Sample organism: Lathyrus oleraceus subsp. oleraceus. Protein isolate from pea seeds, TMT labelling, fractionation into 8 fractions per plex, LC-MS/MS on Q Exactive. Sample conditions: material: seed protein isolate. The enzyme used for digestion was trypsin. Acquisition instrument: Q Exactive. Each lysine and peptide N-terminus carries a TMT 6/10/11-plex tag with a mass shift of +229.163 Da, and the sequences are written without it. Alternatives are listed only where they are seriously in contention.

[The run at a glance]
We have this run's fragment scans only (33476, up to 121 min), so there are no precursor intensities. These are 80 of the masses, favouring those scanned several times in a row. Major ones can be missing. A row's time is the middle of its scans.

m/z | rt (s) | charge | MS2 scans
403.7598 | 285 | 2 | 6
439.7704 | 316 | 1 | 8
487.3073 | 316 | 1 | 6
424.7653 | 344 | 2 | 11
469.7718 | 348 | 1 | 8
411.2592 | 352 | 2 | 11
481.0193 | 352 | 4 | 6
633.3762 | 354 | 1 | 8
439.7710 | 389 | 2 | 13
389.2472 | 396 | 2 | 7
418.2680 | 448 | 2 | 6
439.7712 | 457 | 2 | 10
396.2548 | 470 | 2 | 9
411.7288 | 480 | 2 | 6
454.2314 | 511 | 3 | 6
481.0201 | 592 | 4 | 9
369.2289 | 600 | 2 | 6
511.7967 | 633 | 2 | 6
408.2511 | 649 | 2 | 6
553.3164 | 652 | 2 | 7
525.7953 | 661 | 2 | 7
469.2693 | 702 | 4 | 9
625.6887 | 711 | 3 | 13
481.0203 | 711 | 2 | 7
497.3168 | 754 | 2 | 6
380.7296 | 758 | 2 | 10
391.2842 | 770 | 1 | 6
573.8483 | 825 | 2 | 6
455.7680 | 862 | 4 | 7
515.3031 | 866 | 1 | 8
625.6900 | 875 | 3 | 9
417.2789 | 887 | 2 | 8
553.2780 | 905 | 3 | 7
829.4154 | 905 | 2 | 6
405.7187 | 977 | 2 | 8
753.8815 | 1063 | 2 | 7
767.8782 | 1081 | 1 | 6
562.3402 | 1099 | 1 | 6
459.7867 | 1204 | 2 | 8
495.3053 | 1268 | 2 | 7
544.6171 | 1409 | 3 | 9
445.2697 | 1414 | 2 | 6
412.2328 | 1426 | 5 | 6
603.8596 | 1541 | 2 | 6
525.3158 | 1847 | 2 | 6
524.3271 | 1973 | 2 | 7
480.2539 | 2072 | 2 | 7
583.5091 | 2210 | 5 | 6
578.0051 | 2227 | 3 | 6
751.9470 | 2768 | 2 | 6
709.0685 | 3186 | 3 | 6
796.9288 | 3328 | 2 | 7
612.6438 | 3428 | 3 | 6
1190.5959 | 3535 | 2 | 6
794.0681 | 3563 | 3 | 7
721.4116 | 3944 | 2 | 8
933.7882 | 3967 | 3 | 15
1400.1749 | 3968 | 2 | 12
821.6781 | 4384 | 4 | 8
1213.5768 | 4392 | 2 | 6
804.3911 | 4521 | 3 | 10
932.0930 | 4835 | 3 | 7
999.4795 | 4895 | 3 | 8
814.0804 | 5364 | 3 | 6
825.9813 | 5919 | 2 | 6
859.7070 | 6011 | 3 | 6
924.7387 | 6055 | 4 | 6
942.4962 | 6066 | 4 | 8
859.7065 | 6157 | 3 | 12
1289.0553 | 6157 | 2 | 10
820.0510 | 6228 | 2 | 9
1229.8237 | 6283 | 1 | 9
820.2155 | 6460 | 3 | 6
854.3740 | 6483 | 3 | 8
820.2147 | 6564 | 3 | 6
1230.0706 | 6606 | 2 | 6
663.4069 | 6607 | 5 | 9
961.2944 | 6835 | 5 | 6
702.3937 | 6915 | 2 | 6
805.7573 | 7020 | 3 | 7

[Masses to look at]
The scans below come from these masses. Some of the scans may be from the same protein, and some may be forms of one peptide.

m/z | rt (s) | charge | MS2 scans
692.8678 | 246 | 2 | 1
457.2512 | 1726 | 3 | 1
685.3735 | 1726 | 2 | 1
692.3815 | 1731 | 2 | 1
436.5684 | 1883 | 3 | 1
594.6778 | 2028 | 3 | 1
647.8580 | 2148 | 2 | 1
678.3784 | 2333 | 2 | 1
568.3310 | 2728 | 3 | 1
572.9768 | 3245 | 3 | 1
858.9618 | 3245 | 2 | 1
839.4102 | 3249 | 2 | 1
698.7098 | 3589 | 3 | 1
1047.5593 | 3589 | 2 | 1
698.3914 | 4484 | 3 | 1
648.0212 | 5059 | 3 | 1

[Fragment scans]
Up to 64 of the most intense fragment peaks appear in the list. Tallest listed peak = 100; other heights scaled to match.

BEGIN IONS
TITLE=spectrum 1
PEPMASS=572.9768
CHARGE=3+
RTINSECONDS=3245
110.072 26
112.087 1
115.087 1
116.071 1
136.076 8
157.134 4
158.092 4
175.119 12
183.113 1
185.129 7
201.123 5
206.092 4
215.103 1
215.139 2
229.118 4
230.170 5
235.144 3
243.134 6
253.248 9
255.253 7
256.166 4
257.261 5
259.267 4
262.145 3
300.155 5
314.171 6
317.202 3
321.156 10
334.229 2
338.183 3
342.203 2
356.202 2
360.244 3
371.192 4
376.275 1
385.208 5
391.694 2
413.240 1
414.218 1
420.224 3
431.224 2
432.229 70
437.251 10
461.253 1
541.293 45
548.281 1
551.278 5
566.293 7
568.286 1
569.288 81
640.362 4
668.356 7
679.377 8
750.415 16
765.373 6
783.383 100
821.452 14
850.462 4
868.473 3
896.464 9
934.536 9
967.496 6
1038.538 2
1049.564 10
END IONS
Fragment matches: y1 +R = 175.119 | y2 +Y = 338.183 | y3 +V = 437.251 | y4 +E = 566.293 | y5 +L = 679.377 | y6 +A = 750.415 | y7 +A = 821.452 | y8 +L = 934.536 | y9 +D = 1049.564 | b1 +S = 317.202 | b2 +D = 432.229 | b3 +H = 569.288 | b4 +V = 668.356 | b5 +D = 783.383 | b6 +L = 896.464 | b7 +A = 967.496 | b8 +A = 1038.538 | y1-NH3 = 158.092 | y2-NH3 = 321.156 | y3-NH3 = 420.224 | y4-H2O = 548.281 | b2-H2O = 414.218 | b3-H2O = 551.278 | b5-H2O = 765.373 | a3 = 541.293 | a4 = 640.362 | a6 = 868.473 | LA-CO internal = 157.134 | LA internal = 185.129 | DL-CO internal = 201.123 | VD internal = 215.103 | LE-CO internal = 215.139 | DL internal = 229.118 | LE internal = 243.134 | LAA internal = 256.166 | DLA internal = 300.155 | ALE internal = 314.171 | LEV internal = 342.203 | DLAA internal = 371.192 | AALE internal = 385.208 | ALEV internal = 413.240 | immonium H = 110.072 | immonium R-NH3 = 112.087 | immonium Y = 136.076 | whole tag = 230.170
Potential peptides:
- SDHVDLAALEVYR - 99%
From: Alpha-dioxygenase PIOX (alphaDOX1, Q5GQ66)

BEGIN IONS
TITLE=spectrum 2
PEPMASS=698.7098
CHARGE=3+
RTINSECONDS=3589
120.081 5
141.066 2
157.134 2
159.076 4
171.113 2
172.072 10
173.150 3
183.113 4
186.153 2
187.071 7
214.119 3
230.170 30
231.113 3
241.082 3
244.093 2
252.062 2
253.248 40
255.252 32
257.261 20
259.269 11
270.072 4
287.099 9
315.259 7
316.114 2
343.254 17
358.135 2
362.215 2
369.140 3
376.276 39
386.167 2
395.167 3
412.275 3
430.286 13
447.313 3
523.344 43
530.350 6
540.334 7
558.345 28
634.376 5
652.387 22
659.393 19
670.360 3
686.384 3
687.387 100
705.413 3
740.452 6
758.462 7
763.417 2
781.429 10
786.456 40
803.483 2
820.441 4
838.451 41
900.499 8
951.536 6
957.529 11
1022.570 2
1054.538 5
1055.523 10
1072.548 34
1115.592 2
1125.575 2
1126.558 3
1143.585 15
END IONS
Fragment matches: y1 +K = 376.276 | y2 +F = 523.344 | y3 +E = 652.387 | y4 +E = 781.429 | y5 +G = 838.451 | y6 +L = 951.536 | y7 +A = 1022.570 | b1 +I = 343.254 | b2 +S = 430.286 | b3 +Q = 558.345 | b4 +E = 687.387 | b5 +V = 786.456 | b6 +N = 900.499 | b7 +G = 957.529 | b8 +D = 1072.548 | b9 +A = 1143.585 | y3-H2O = 634.376 | y4-H2O = 763.417 | y5-H2O = 820.441 | b2-H2O = 412.275 | b3-H2O = 540.334 | b4-NH3 = 670.360 | b8-H2O = 1054.538 | b8-NH3 = 1055.523 | b9-H2O = 1125.575 | b9-NH3 = 1126.558 | a1 = 315.259 | a3 = 530.350 | a4 = 659.393 | a5 = 758.462 | a9 = 1115.592 | DA-CO internal = 159.076 | LG internal = 171.113 | NG internal = 172.072 | DA internal = 187.071 | VN internal = 214.119 | GDA internal = 244.093 | NGD internal = 287.099 | GEE internal = 316.114 | NGDA internal = 358.135 | VNGD internal = 386.167 | immonium F = 120.081 | whole tag = 230.170
Potential peptides:
- ISQEVNGDALGEEFK - 99%
From: 40S ribosomal protein S6 (KIW84_034708, A0A9D4Y464)

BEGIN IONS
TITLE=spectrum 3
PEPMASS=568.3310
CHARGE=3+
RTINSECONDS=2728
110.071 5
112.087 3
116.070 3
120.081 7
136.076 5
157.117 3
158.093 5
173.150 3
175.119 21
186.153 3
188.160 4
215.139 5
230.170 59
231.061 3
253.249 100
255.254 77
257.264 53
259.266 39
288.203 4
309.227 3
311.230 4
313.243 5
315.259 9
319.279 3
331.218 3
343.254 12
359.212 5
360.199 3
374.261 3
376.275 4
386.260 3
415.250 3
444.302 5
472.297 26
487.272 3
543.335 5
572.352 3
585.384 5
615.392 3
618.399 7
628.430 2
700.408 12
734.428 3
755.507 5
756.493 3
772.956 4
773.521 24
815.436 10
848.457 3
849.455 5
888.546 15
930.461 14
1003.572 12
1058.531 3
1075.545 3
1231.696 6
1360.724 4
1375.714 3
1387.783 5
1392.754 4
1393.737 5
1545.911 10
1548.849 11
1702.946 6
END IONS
Fragment matches: y1 +R = 175.119 | y2 +L = 288.203 | y4 +QK = 773.521 | y5 +D = 888.546 | y6 +D = 1003.572 | y8 +ID = 1231.696 | y9 +E = 1360.724 | b1 +L = 343.254 | b2 +E = 472.297 | b3 +I = 585.384 | b4 +D = 700.408 | b5 +D = 815.436 | b6 +D = 930.461 | y1-NH3 = 158.093 | y3-NH3 = 628.430 | y4-H2O = 755.507 | y4-NH3 = 756.493 | a1 = 315.259 | a2 = 444.302 | immonium R-NH3 = 112.087 | whole tag = 230.170
Potential peptides:
- LEIDDDQKLR - 99%
From: 40S ribosomal protein S6 (KIW84_034708, A0A9D4Y464)

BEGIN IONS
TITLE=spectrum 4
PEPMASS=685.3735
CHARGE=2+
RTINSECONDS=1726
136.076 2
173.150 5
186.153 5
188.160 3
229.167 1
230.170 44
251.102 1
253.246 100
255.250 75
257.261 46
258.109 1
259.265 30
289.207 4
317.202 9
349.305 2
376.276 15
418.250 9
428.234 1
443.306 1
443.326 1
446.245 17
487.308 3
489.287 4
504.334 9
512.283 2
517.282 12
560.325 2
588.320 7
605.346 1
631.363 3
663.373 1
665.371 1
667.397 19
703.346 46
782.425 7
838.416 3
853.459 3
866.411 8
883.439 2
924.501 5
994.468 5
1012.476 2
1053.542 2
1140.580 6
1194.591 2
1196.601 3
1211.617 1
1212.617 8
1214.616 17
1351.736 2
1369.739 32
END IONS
Fragment matches: y1 +K = 376.276 | y2 +Q = 504.334 | y3 +Y = 667.397 | y4 +D = 782.425 | y5 +A = 853.459 | y6 +A = 924.501 | y7 +E = 1053.542 | b1 +S = 317.202 | b2 +E = 446.245 | b3 +A = 517.282 | b4 +A = 588.320 | b5 +D = 703.346 | b6 +Y = 866.411 | b7 +Q = 994.468 | y2-NH3 = 487.308 | b2-H2O = 428.234 | a1 = 289.207 | a2 = 418.250 | a3 = 489.287 | a4 = 560.325 | a6 = 838.416 | p = 1369.739 | AAD internal = 258.109 | immonium Y = 136.076 | whole tag = 230.170
Potential peptides:
- SEAADYQK - 99%
From: 40S ribosomal protein S6 (KIW84_034708, A0A9D4Y464)

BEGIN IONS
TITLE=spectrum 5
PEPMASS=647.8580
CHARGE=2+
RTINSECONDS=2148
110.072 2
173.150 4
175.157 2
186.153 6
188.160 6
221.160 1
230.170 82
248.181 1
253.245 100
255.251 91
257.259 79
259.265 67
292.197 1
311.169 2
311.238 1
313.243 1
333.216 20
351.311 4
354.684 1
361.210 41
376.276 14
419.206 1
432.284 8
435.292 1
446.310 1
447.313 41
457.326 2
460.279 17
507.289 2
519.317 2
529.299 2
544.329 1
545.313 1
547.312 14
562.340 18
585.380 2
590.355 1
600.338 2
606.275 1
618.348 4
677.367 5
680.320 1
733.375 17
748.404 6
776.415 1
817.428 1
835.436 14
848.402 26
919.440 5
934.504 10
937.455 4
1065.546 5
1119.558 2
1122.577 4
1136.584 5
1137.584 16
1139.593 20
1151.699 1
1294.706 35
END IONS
Fragment matches: y1 +K = 376.276 | y2 +A = 447.313 | y3 +D = 562.340 | y4 +D = 677.367 | y5 +A = 748.404 | y6 +S = 835.436 | y7 +V = 934.504 | b1 +M = 361.210 | b2 +V = 460.279 | b3 +S = 547.312 | b4 +A = 618.348 | b5 +D = 733.375 | b6 +D = 848.402 | b7 +A = 919.440 | y3-H2O = 544.329 | y3-NH3 = 545.313 | y6-H2O = 817.428 | b3-H2O = 529.299 | b4-H2O = 600.338 | a1 = 333.216 | a2 = 432.284 | a3 = 519.317 | a4 = 590.355 | p = 1294.706 | whole tag = 230.170
Potential peptides:
- MVSADDAK - 99%
From: EF-hand domain-containing protein (KIW84_074077, A0A9D4VT33)

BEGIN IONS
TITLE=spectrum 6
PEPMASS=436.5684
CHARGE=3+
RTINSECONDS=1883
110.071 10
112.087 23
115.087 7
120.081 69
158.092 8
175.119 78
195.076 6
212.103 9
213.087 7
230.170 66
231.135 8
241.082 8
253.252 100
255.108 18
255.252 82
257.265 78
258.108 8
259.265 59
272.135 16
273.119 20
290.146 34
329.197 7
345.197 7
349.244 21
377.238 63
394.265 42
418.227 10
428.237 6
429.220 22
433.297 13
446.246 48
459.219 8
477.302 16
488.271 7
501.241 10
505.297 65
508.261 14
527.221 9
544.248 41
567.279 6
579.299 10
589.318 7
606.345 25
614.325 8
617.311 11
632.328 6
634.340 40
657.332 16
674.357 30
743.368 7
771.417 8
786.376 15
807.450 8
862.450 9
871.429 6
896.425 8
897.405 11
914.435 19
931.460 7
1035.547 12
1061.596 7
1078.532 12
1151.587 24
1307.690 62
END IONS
Fragment matches: y1 +R = 175.119 | y2 +D = 290.146 | y3 +R = 446.246 | y5 +LD = 674.357 | y7 +QE = 931.460 | b1 +F = 377.238 | b2 +Q = 505.297 | b3 +E = 634.340 | b5 +LD = 862.450 | y1-NH3 = 158.092 | y2-H2O = 272.135 | y2-NH3 = 273.119 | y3-H2O = 428.237 | y3-NH3 = 429.220 | y4-NH3 = 544.248 | y5-NH3 = 657.332 | y6-NH3 = 786.376 | y7-NH3 = 914.435 | b2-NH3 = 488.271 | b3-NH3 = 617.311 | a1 = 349.244 | a2 = 477.302 | a3 = 606.345 | p = 1307.690 | QE internal = 258.108 | immonium R-NH3 = 112.087 | immonium F = 120.081 | whole tag = 230.170
Potential peptides:
- FQELDRDR - 99%
From: EF-hand domain-containing protein (KIW84_074077, A0A9D4VT33)

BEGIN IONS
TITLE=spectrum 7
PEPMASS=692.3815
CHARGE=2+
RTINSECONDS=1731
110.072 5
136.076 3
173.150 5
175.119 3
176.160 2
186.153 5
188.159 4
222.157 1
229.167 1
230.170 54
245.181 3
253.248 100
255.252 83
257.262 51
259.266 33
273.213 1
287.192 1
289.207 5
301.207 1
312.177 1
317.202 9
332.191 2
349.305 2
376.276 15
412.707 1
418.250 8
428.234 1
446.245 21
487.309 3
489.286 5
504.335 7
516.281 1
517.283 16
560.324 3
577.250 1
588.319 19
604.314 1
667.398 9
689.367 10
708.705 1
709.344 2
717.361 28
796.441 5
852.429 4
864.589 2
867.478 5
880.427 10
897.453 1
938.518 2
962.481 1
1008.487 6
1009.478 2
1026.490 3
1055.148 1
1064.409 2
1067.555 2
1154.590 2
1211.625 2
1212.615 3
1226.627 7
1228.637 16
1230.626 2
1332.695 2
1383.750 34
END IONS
Fragment matches: y1 +K = 376.276 | y2 +Q = 504.335 | y3 +Y = 667.398 | y4 +E = 796.441 | y5 +A = 867.478 | y6 +A = 938.518 | y7 +E = 1067.555 | b1 +S = 317.202 | b2 +E = 446.245 | b3 +A = 517.283 | b4 +A = 588.319 | b5 +E = 717.361 | b6 +Y = 880.427 | b7 +Q = 1008.487 | y2-NH3 = 487.309 | b2-H2O = 428.234 | a1 = 289.207 | a2 = 418.250 | a3 = 489.286 | a4 = 560.324 | a5 = 689.367 | a6 = 852.429 | p = 1383.750 | immonium Y = 136.076 | whole tag = 230.170
Potential peptides:
- SEAAEYQK - 99%
From: a variant or close relative of 40S ribosomal protein S6 (KIW84_034708, A0A9D4Y464)

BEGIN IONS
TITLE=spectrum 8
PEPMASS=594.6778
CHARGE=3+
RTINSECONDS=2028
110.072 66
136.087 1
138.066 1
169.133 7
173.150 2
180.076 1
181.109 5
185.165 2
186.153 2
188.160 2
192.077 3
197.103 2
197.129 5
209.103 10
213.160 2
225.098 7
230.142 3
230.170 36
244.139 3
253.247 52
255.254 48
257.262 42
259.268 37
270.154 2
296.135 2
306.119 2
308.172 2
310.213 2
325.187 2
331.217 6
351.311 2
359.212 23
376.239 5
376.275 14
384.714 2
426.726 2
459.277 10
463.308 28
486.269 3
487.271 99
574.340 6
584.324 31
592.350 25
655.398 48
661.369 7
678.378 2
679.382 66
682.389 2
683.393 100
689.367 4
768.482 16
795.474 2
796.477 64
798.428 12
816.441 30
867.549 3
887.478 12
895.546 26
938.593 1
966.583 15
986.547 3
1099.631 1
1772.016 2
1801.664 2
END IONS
Fragment matches: y1 +K = 376.275 | y2 +S = 463.308 | y3 +E = 592.350 | y4 +S = 679.382 | y5 +H = 816.441 | y6 +A = 887.478 | y7 +V = 986.547 | y8 +I = 1099.631 | b1 +E = 359.212 | b2 +Q = 487.271 | b3 +P = 584.324 | b4 +V = 683.393 | b5 +I = 796.477 | b6 +V = 895.546 | b7 +A = 966.583 | y3-H2O = 574.340 | y4-H2O = 661.369 | y5-H2O = 798.428 | a1 = 331.217 | a2 = 459.277 | a4 = 655.398 | a5 = 768.482 | a6 = 867.549 | a7 = 938.593 | PV-CO internal = 169.133 | AH-CO internal = 181.109 | VI-CO internal = 185.165 | HS-CO internal = 197.103 | PV internal = 197.129 | AH internal = 209.103 | VI internal = 213.160 | HS internal = 225.098 | AHS internal = 296.135 | VAH internal = 308.172 | PVI internal = 310.213 | QPV internal = 325.187 | immonium H = 110.072 | whole tag = 230.170
Potential peptides:
- EQPVIVAHSESK - 99%
From: EF-hand domain-containing protein (KIW84_074077, A0A9D4VT33)

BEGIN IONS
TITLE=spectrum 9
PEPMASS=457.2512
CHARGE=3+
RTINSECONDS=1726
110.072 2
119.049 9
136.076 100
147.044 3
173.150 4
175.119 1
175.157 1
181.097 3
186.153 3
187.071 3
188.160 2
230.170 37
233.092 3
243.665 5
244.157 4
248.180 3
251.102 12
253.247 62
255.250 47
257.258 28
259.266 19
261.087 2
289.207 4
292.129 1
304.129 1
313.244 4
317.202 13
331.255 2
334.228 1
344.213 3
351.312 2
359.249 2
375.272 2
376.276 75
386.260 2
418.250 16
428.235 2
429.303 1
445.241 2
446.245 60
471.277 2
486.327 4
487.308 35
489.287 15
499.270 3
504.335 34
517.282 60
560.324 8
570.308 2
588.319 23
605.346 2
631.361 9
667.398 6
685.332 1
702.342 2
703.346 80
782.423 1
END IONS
Same neutral mass as scan 4, in a different charge state and at about the same time. The peaks in common include that scan's b2, b3, b4, b5, y1, y2, y3 and y4.
Fragment matches: y1 +K = 376.276 | y2 +Q = 504.335 | y3 +Y = 667.398 | y4 +D = 782.423 | b1 +S = 317.202 | b2 +E = 446.245 | b3 +A = 517.282 | b4 +A = 588.319 | b5 +D = 703.346 | y1-NH3 = 359.249 | y2-H2O = 486.327 | y2-NH3 = 487.308 | y2-NH3 2+ = 244.157 | b2-H2O = 428.235 | b3-H2O = 499.270 | b4-H2O = 570.308 | b5-H2O = 685.332 | a1 = 289.207 | a2 = 418.250 | a3 = 489.287 | a4 = 560.324 | AD internal = 187.071 | YQ internal = 292.129 | immonium Y = 136.076 | whole tag = 230.170
Potential peptides:
- SEAADYQK - 99%
From: 40S ribosomal protein S6 (KIW84_034708, A0A9D4Y464)

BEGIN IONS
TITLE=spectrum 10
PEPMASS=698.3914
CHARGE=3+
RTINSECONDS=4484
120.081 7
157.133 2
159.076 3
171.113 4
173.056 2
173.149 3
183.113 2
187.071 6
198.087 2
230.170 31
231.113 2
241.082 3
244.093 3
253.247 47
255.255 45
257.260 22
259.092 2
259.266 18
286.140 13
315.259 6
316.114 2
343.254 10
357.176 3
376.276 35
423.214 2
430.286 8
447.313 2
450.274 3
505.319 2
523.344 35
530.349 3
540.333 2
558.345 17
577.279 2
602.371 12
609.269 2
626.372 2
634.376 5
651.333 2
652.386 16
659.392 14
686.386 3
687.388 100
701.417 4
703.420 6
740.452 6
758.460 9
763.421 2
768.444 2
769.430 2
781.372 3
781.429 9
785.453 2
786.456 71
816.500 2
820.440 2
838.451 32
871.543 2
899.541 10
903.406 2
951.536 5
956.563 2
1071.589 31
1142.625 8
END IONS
Fragment matches: y1 +K = 376.276 | y2 +F = 523.344 | y3 +E = 652.386 | y4 +E = 781.429 | y5 +G = 838.451 | y6 +L = 951.536 | b1 +I = 343.254 | b2 +S = 430.286 | b3 +Q = 558.345 | b4 +E = 687.388 | b5 +V = 786.456 | b6 +L = 899.541 | b7 +G = 956.563 | b8 +D = 1071.589 | b9 +A = 1142.625 | y3-H2O = 634.376 | y4-H2O = 763.421 | y5-H2O = 820.440 | b3-H2O = 540.333 | b5-H2O = 768.444 | b5-NH3 = 769.430 | a1 = 315.259 | a3 = 530.349 | a4 = 659.392 | a5 = 758.460 | a6 = 871.543 | DA-CO internal = 159.076 | LG internal = 171.113 | GD internal = 173.056 | DA internal = 187.071 | EE-H2O internal = 241.082 | GDA internal = 244.093 | EE internal = 259.092 | LGD internal = 286.140 | GEE internal = 316.114 | QEV internal = 357.176 | immonium F = 120.081 | whole tag = 230.170
Potential peptides:
- ISQEVLGDALGEEFK - 99%
From: a variant or close relative of 40S ribosomal protein S6 (KIW84_034708, A0A9D4Y464)

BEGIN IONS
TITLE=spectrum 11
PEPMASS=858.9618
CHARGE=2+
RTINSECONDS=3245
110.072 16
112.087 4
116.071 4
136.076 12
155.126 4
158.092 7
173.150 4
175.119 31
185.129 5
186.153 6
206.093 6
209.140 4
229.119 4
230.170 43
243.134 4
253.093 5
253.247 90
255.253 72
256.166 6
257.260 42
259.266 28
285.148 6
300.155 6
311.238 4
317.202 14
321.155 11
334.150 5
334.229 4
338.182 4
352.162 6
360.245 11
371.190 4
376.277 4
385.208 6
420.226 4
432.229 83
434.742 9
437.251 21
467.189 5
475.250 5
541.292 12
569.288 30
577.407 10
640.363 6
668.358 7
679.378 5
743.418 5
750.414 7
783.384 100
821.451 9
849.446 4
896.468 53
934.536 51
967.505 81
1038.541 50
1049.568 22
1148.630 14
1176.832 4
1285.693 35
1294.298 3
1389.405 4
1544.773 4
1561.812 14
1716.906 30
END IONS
The same neutral mass as scan 1, in a different charge state and at about the same time. The peaks in common include that scan's y1, y2, y3, y5, y6, y7, y8 and y9.
Fragment matches: y1 +R = 175.119 | y2 +Y = 338.182 | y3 +V = 437.251 | y5 +LE = 679.378 | y6 +A = 750.414 | y7 +A = 821.451 | y8 +L = 934.536 | y9 +D = 1049.568 | y10 +V = 1148.630 | y11 +H = 1285.693 | b1 +S = 317.202 | b2 +D = 432.229 | b3 +H = 569.288 | b4 +V = 668.358 | b5 +D = 783.384 | b6 +L = 896.468 | b7 +A = 967.505 | b8 +A = 1038.541 | y1-NH3 = 158.092 | y2-NH3 = 321.155 | y3-NH3 = 420.226 | b7-H2O 2+ = 475.250 | a3 = 541.292 | a4 = 640.363 | p = 1716.906 | LA internal = 185.129 | DL internal = 229.119 | LE internal = 243.134 | DH internal = 253.093 | LAA internal = 256.166 | DLA internal = 300.155 | DHV internal = 352.162 | DLAA internal = 371.190 | AALE internal = 385.208 | DHVD internal = 467.189 | immonium H = 110.072 | immonium R-NH3 = 112.087 | immonium Y = 136.076 | whole tag = 230.170
Potential peptides:
- SDHVDLAALEVYR - 99%
From: Alpha-dioxygenase PIOX (alphaDOX1, Q5GQ66)

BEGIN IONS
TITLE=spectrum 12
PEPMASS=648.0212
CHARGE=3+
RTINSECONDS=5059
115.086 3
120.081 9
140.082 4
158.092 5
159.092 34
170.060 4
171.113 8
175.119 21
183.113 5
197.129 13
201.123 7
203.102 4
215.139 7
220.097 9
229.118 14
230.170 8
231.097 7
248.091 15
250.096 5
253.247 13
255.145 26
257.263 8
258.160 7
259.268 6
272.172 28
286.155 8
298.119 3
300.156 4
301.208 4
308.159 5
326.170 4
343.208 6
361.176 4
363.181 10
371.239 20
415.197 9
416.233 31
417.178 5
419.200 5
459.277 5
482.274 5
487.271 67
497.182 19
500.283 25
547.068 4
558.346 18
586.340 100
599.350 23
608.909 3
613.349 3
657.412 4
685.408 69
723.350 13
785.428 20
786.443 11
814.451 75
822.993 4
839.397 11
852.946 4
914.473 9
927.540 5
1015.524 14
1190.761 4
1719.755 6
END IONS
Fragment matches: y1 +R = 175.119 | y2 +P = 272.172 | y3 +V = 371.239 | y4 +E = 500.283 | y5 +V = 599.350 | y6 +W = 785.428 | y7 +E = 914.473 | y8 +T = 1015.524 | b1 +A = 301.208 | b2 +D = 416.233 | b3 +A = 487.271 | b4 +V = 586.340 | b5 +V = 685.408 | b6 +E = 814.451 | b7 +I = 927.540 | y1-NH3 = 158.092 | y2-NH3 = 255.145 | y4-H2O = 482.274 | a3 = 459.277 | a4 = 558.346 | a5 = 657.412 | AV internal = 171.113 | VP internal = 197.129 | VE-CO internal = 201.123 | TE-CO internal = 203.102 | IT internal = 215.139 | VE internal = 229.118 | TE internal = 231.097 | WV-CO internal = 258.160 | WV internal = 286.155 | EVP-H2O internal = 308.159 | EVP internal = 326.170 | EWV internal = 415.197 | TEW internal = 417.178 | immonium W = 159.092 | whole tag = 230.170
Potential peptides:
- ADAVVEITEWVEVPR - 99%
From: Heat shock 70 kDa protein 17 (KIW84_053146, A0A9D4WS67)

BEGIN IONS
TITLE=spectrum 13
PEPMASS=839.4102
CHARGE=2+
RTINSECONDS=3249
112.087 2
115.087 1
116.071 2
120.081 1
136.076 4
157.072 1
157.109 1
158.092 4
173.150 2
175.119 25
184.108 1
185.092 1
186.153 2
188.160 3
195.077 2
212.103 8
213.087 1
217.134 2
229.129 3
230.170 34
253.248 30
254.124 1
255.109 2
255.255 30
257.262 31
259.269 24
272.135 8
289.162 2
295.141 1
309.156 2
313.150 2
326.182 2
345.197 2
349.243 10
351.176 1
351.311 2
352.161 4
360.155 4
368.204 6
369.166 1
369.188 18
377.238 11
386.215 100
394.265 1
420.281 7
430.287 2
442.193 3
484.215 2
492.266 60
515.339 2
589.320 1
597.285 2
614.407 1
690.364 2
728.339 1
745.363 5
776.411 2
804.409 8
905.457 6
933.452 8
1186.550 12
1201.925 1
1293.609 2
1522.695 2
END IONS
Fragment matches: y1 +R = 175.119 | y2 +N = 289.162 | y3 +P = 386.215 | y6 +PFD = 745.363 | y10 = 1186.550 | b1 +F = 377.238 | b2 +D = 492.266 | b3 +P = 589.320 | b4 +T = 690.364 | b5 +N = 804.409 | b6 +E = 933.452 | y1-H2O = 157.109 | y1-NH3 = 158.092 | y2-NH3 = 272.135 | y3-H2O = 368.204 | y3-NH3 = 369.188 | y4-NH3 = 484.215 | y6-NH3 = 728.339 | a1 = 349.243 | a5 = 776.411 | a6 = 905.457 | PN-CO internal = 184.108 | DP-CO internal = 185.092 | PN internal = 212.103 | DP internal = 213.087 | PTN-H2O internal = 295.141 | PTN internal = 313.150 | PFD internal = 360.155 | PTNE internal = 442.193 | immonium R-NH3 = 112.087 | immonium F = 120.081 | whole tag = 230.170
Potential peptides:
- FDPTNEPFDPNR - 99%
From: GrpE protein homolog (KIW84_054875, A0A9D5AJ24)

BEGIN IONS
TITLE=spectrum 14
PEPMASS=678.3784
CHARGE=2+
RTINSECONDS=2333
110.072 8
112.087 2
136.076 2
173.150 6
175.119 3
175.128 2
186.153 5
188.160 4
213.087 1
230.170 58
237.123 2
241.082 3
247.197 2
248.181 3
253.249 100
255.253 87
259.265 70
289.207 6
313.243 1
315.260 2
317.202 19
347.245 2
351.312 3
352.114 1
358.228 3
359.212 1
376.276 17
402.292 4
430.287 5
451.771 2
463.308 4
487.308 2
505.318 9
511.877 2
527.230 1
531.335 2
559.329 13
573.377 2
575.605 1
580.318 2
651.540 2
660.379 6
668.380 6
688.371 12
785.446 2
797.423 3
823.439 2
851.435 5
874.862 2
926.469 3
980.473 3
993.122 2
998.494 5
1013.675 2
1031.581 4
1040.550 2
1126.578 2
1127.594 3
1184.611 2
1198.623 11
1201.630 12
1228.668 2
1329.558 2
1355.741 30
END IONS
Fragment matches: y1 +K = 376.276 | y2 +E = 505.318 | y3 +Y = 668.380 | y4 +E = 797.423 | y5 +E = 926.469 | b1 +S = 317.202 | b2 +I = 430.287 | b3 +E = 559.329 | b4 +E = 688.371 | b5 +Y = 851.435 | b6 +E = 980.473 | y2-H2O = 487.308 | a1 = 289.207 | a2 = 402.292 | a3 = 531.335 | a4 = 660.379 | a5 = 823.439 | p = 1355.741 | immonium Y = 136.076 | whole tag = 230.170
Potential peptides:
- SIEEYEK - 99%
From: 4-hydroxyphenylpyruvate dioxygenase (KIW84_020466, A0A9D5B8M1)

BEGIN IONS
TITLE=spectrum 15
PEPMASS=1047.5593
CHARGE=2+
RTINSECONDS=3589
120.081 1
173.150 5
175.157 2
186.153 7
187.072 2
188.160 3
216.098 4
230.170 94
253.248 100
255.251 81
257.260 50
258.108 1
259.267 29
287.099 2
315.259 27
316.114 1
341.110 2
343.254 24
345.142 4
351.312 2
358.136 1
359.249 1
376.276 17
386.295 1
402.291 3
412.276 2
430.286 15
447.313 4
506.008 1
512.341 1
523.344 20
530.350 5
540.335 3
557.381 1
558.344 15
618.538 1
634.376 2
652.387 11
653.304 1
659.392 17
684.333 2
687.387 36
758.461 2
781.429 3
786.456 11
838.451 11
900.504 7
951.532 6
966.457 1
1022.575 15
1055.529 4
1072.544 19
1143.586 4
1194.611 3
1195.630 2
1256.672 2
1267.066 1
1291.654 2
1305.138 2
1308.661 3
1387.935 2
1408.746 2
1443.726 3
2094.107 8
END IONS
Same neutral mass as scan 2, in a different charge state and at about the same time. Shared peaks include that scan's b9, y1, y2, y3, y4, y5, y6 and y7.
Fragment matches: y1 +K = 376.276 | y2 +F = 523.344 | y3 +E = 652.387 | y4 +E = 781.429 | y5 +G = 838.451 | y6 +L = 951.532 | y7 +A = 1022.575 | y9 +GD = 1194.611 | y10 +N = 1308.661 | b1 +I = 343.254 | b2 +S = 430.286 | b3 +Q = 558.344 | b4 +E = 687.387 | b5 +V = 786.456 | b6 +N = 900.504 | b8 +GD = 1072.544 | b9 +A = 1143.586 | b10 +L = 1256.672 | y1-NH3 = 359.249 | y3-H2O = 634.376 | b2-H2O = 412.276 | b3-H2O = 540.335 | b8-NH3 = 1055.529 | a1 = 315.259 | a2 = 402.291 | a3 = 530.350 | a4 = 659.392 | a5 = 758.461 | p = 2094.107 | NGD internal = 287.099 | GEE internal = 316.114 | SQE internal = 345.142 | NGDA internal = 358.136 | immonium F = 120.081 | whole tag = 230.170
Potential peptides:
- ISQEVNGDALGEEFK - 99%
From: 40S ribosomal protein S6 (KIW84_034708, A0A9D4Y464)

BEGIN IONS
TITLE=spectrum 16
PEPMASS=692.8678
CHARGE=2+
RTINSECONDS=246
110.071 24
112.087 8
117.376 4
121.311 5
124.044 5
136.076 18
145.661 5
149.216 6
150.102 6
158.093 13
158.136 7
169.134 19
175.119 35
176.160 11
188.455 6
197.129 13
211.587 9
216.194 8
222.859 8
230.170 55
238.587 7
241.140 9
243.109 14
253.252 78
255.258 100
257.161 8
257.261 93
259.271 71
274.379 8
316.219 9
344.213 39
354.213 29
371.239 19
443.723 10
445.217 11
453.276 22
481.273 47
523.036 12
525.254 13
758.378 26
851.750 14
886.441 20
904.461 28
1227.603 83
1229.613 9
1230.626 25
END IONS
Fragment matches: y1 +R = 175.119 | y3 +PV = 371.239 | y7 = 904.461 | b1 +N = 344.213 | b2 +H = 481.273 | b4 +YN = 758.378 | b5 +Q = 886.441 | b5 2+ = 443.723 | y1-NH3 = 158.093 | y2-NH3 = 257.161 | y3-NH3 = 354.213 | a1 = 316.219 | a2 = 453.276 | immonium H = 110.071 | immonium R-NH3 = 112.087 | immonium Y = 136.076 | whole tag = 230.170
Potential peptides:
- NHYNQQPVR - 99%
From: Uncharacterized protein (KIW84_050953, A0A9D4WKW1)

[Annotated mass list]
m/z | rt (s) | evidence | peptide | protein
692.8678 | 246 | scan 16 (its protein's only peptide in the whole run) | NHYNQQPVR | Uncharacterized protein (A0A9D4WKW1) (rests on one peptide)
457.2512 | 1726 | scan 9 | SEAADYQK | 40S ribosomal protein S6 (A0A9D4Y464)
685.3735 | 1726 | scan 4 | SEAADYQK | 40S ribosomal protein S6 (A0A9D4Y464)
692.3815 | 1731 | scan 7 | SEAAEYQK | a variant or close relative of 40S ribosomal protein S6 (A0A9D4Y464)
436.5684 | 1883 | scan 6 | FQELDRDR | EF-hand domain-containing protein (A0A9D4VT33)
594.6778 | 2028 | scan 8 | EQPVIVAHSESK | EF-hand domain-containing protein (A0A9D4VT33)
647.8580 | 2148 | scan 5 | MVSADDAK | EF-hand domain-containing protein (A0A9D4VT33)
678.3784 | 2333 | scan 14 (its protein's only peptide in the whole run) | SIEEYEK | 4-hydroxyphenylpyruvate dioxygenase (A0A9D5B8M1) (rests on one peptide)
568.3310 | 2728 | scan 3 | LEIDDDQKLR | 40S ribosomal protein S6 (A0A9D4Y464)
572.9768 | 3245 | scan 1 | SDHVDLAALEVYR | alphaDOX1
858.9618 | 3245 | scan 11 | SDHVDLAALEVYR | alphaDOX1
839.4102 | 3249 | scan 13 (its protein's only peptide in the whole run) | FDPTNEPFDPNR | GrpE protein homolog (A0A9D5AJ24) (rests on one peptide)
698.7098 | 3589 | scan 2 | ISQEVNGDALGEEFK | 40S ribosomal protein S6 (A0A9D4Y464)
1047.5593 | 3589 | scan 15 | ISQEVNGDALGEEFK | 40S ribosomal protein S6 (A0A9D4Y464)
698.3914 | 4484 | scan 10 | ISQEVLGDALGEEFK | a variant or close relative of 40S ribosomal protein S6 (A0A9D4Y464)
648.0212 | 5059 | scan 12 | ADAVVEITEWVEVPR | Heat shock 70 kDa protein 17 (A0A9D4WS67)

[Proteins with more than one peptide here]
- Scans 2, 3, 4, 7, 9, 10 and 15: 5 peptides of 40S ribosomal protein S6 (KIW84_034708, A0A9D4Y464) or of its close relatives.
- Scans 5, 6 and 8: 3 peptides of EF-hand domain-containing protein (KIW84_074077, A0A9D4VT33). These scans cover residues 35-42, 222-233 and 305-312 of its 369 residues.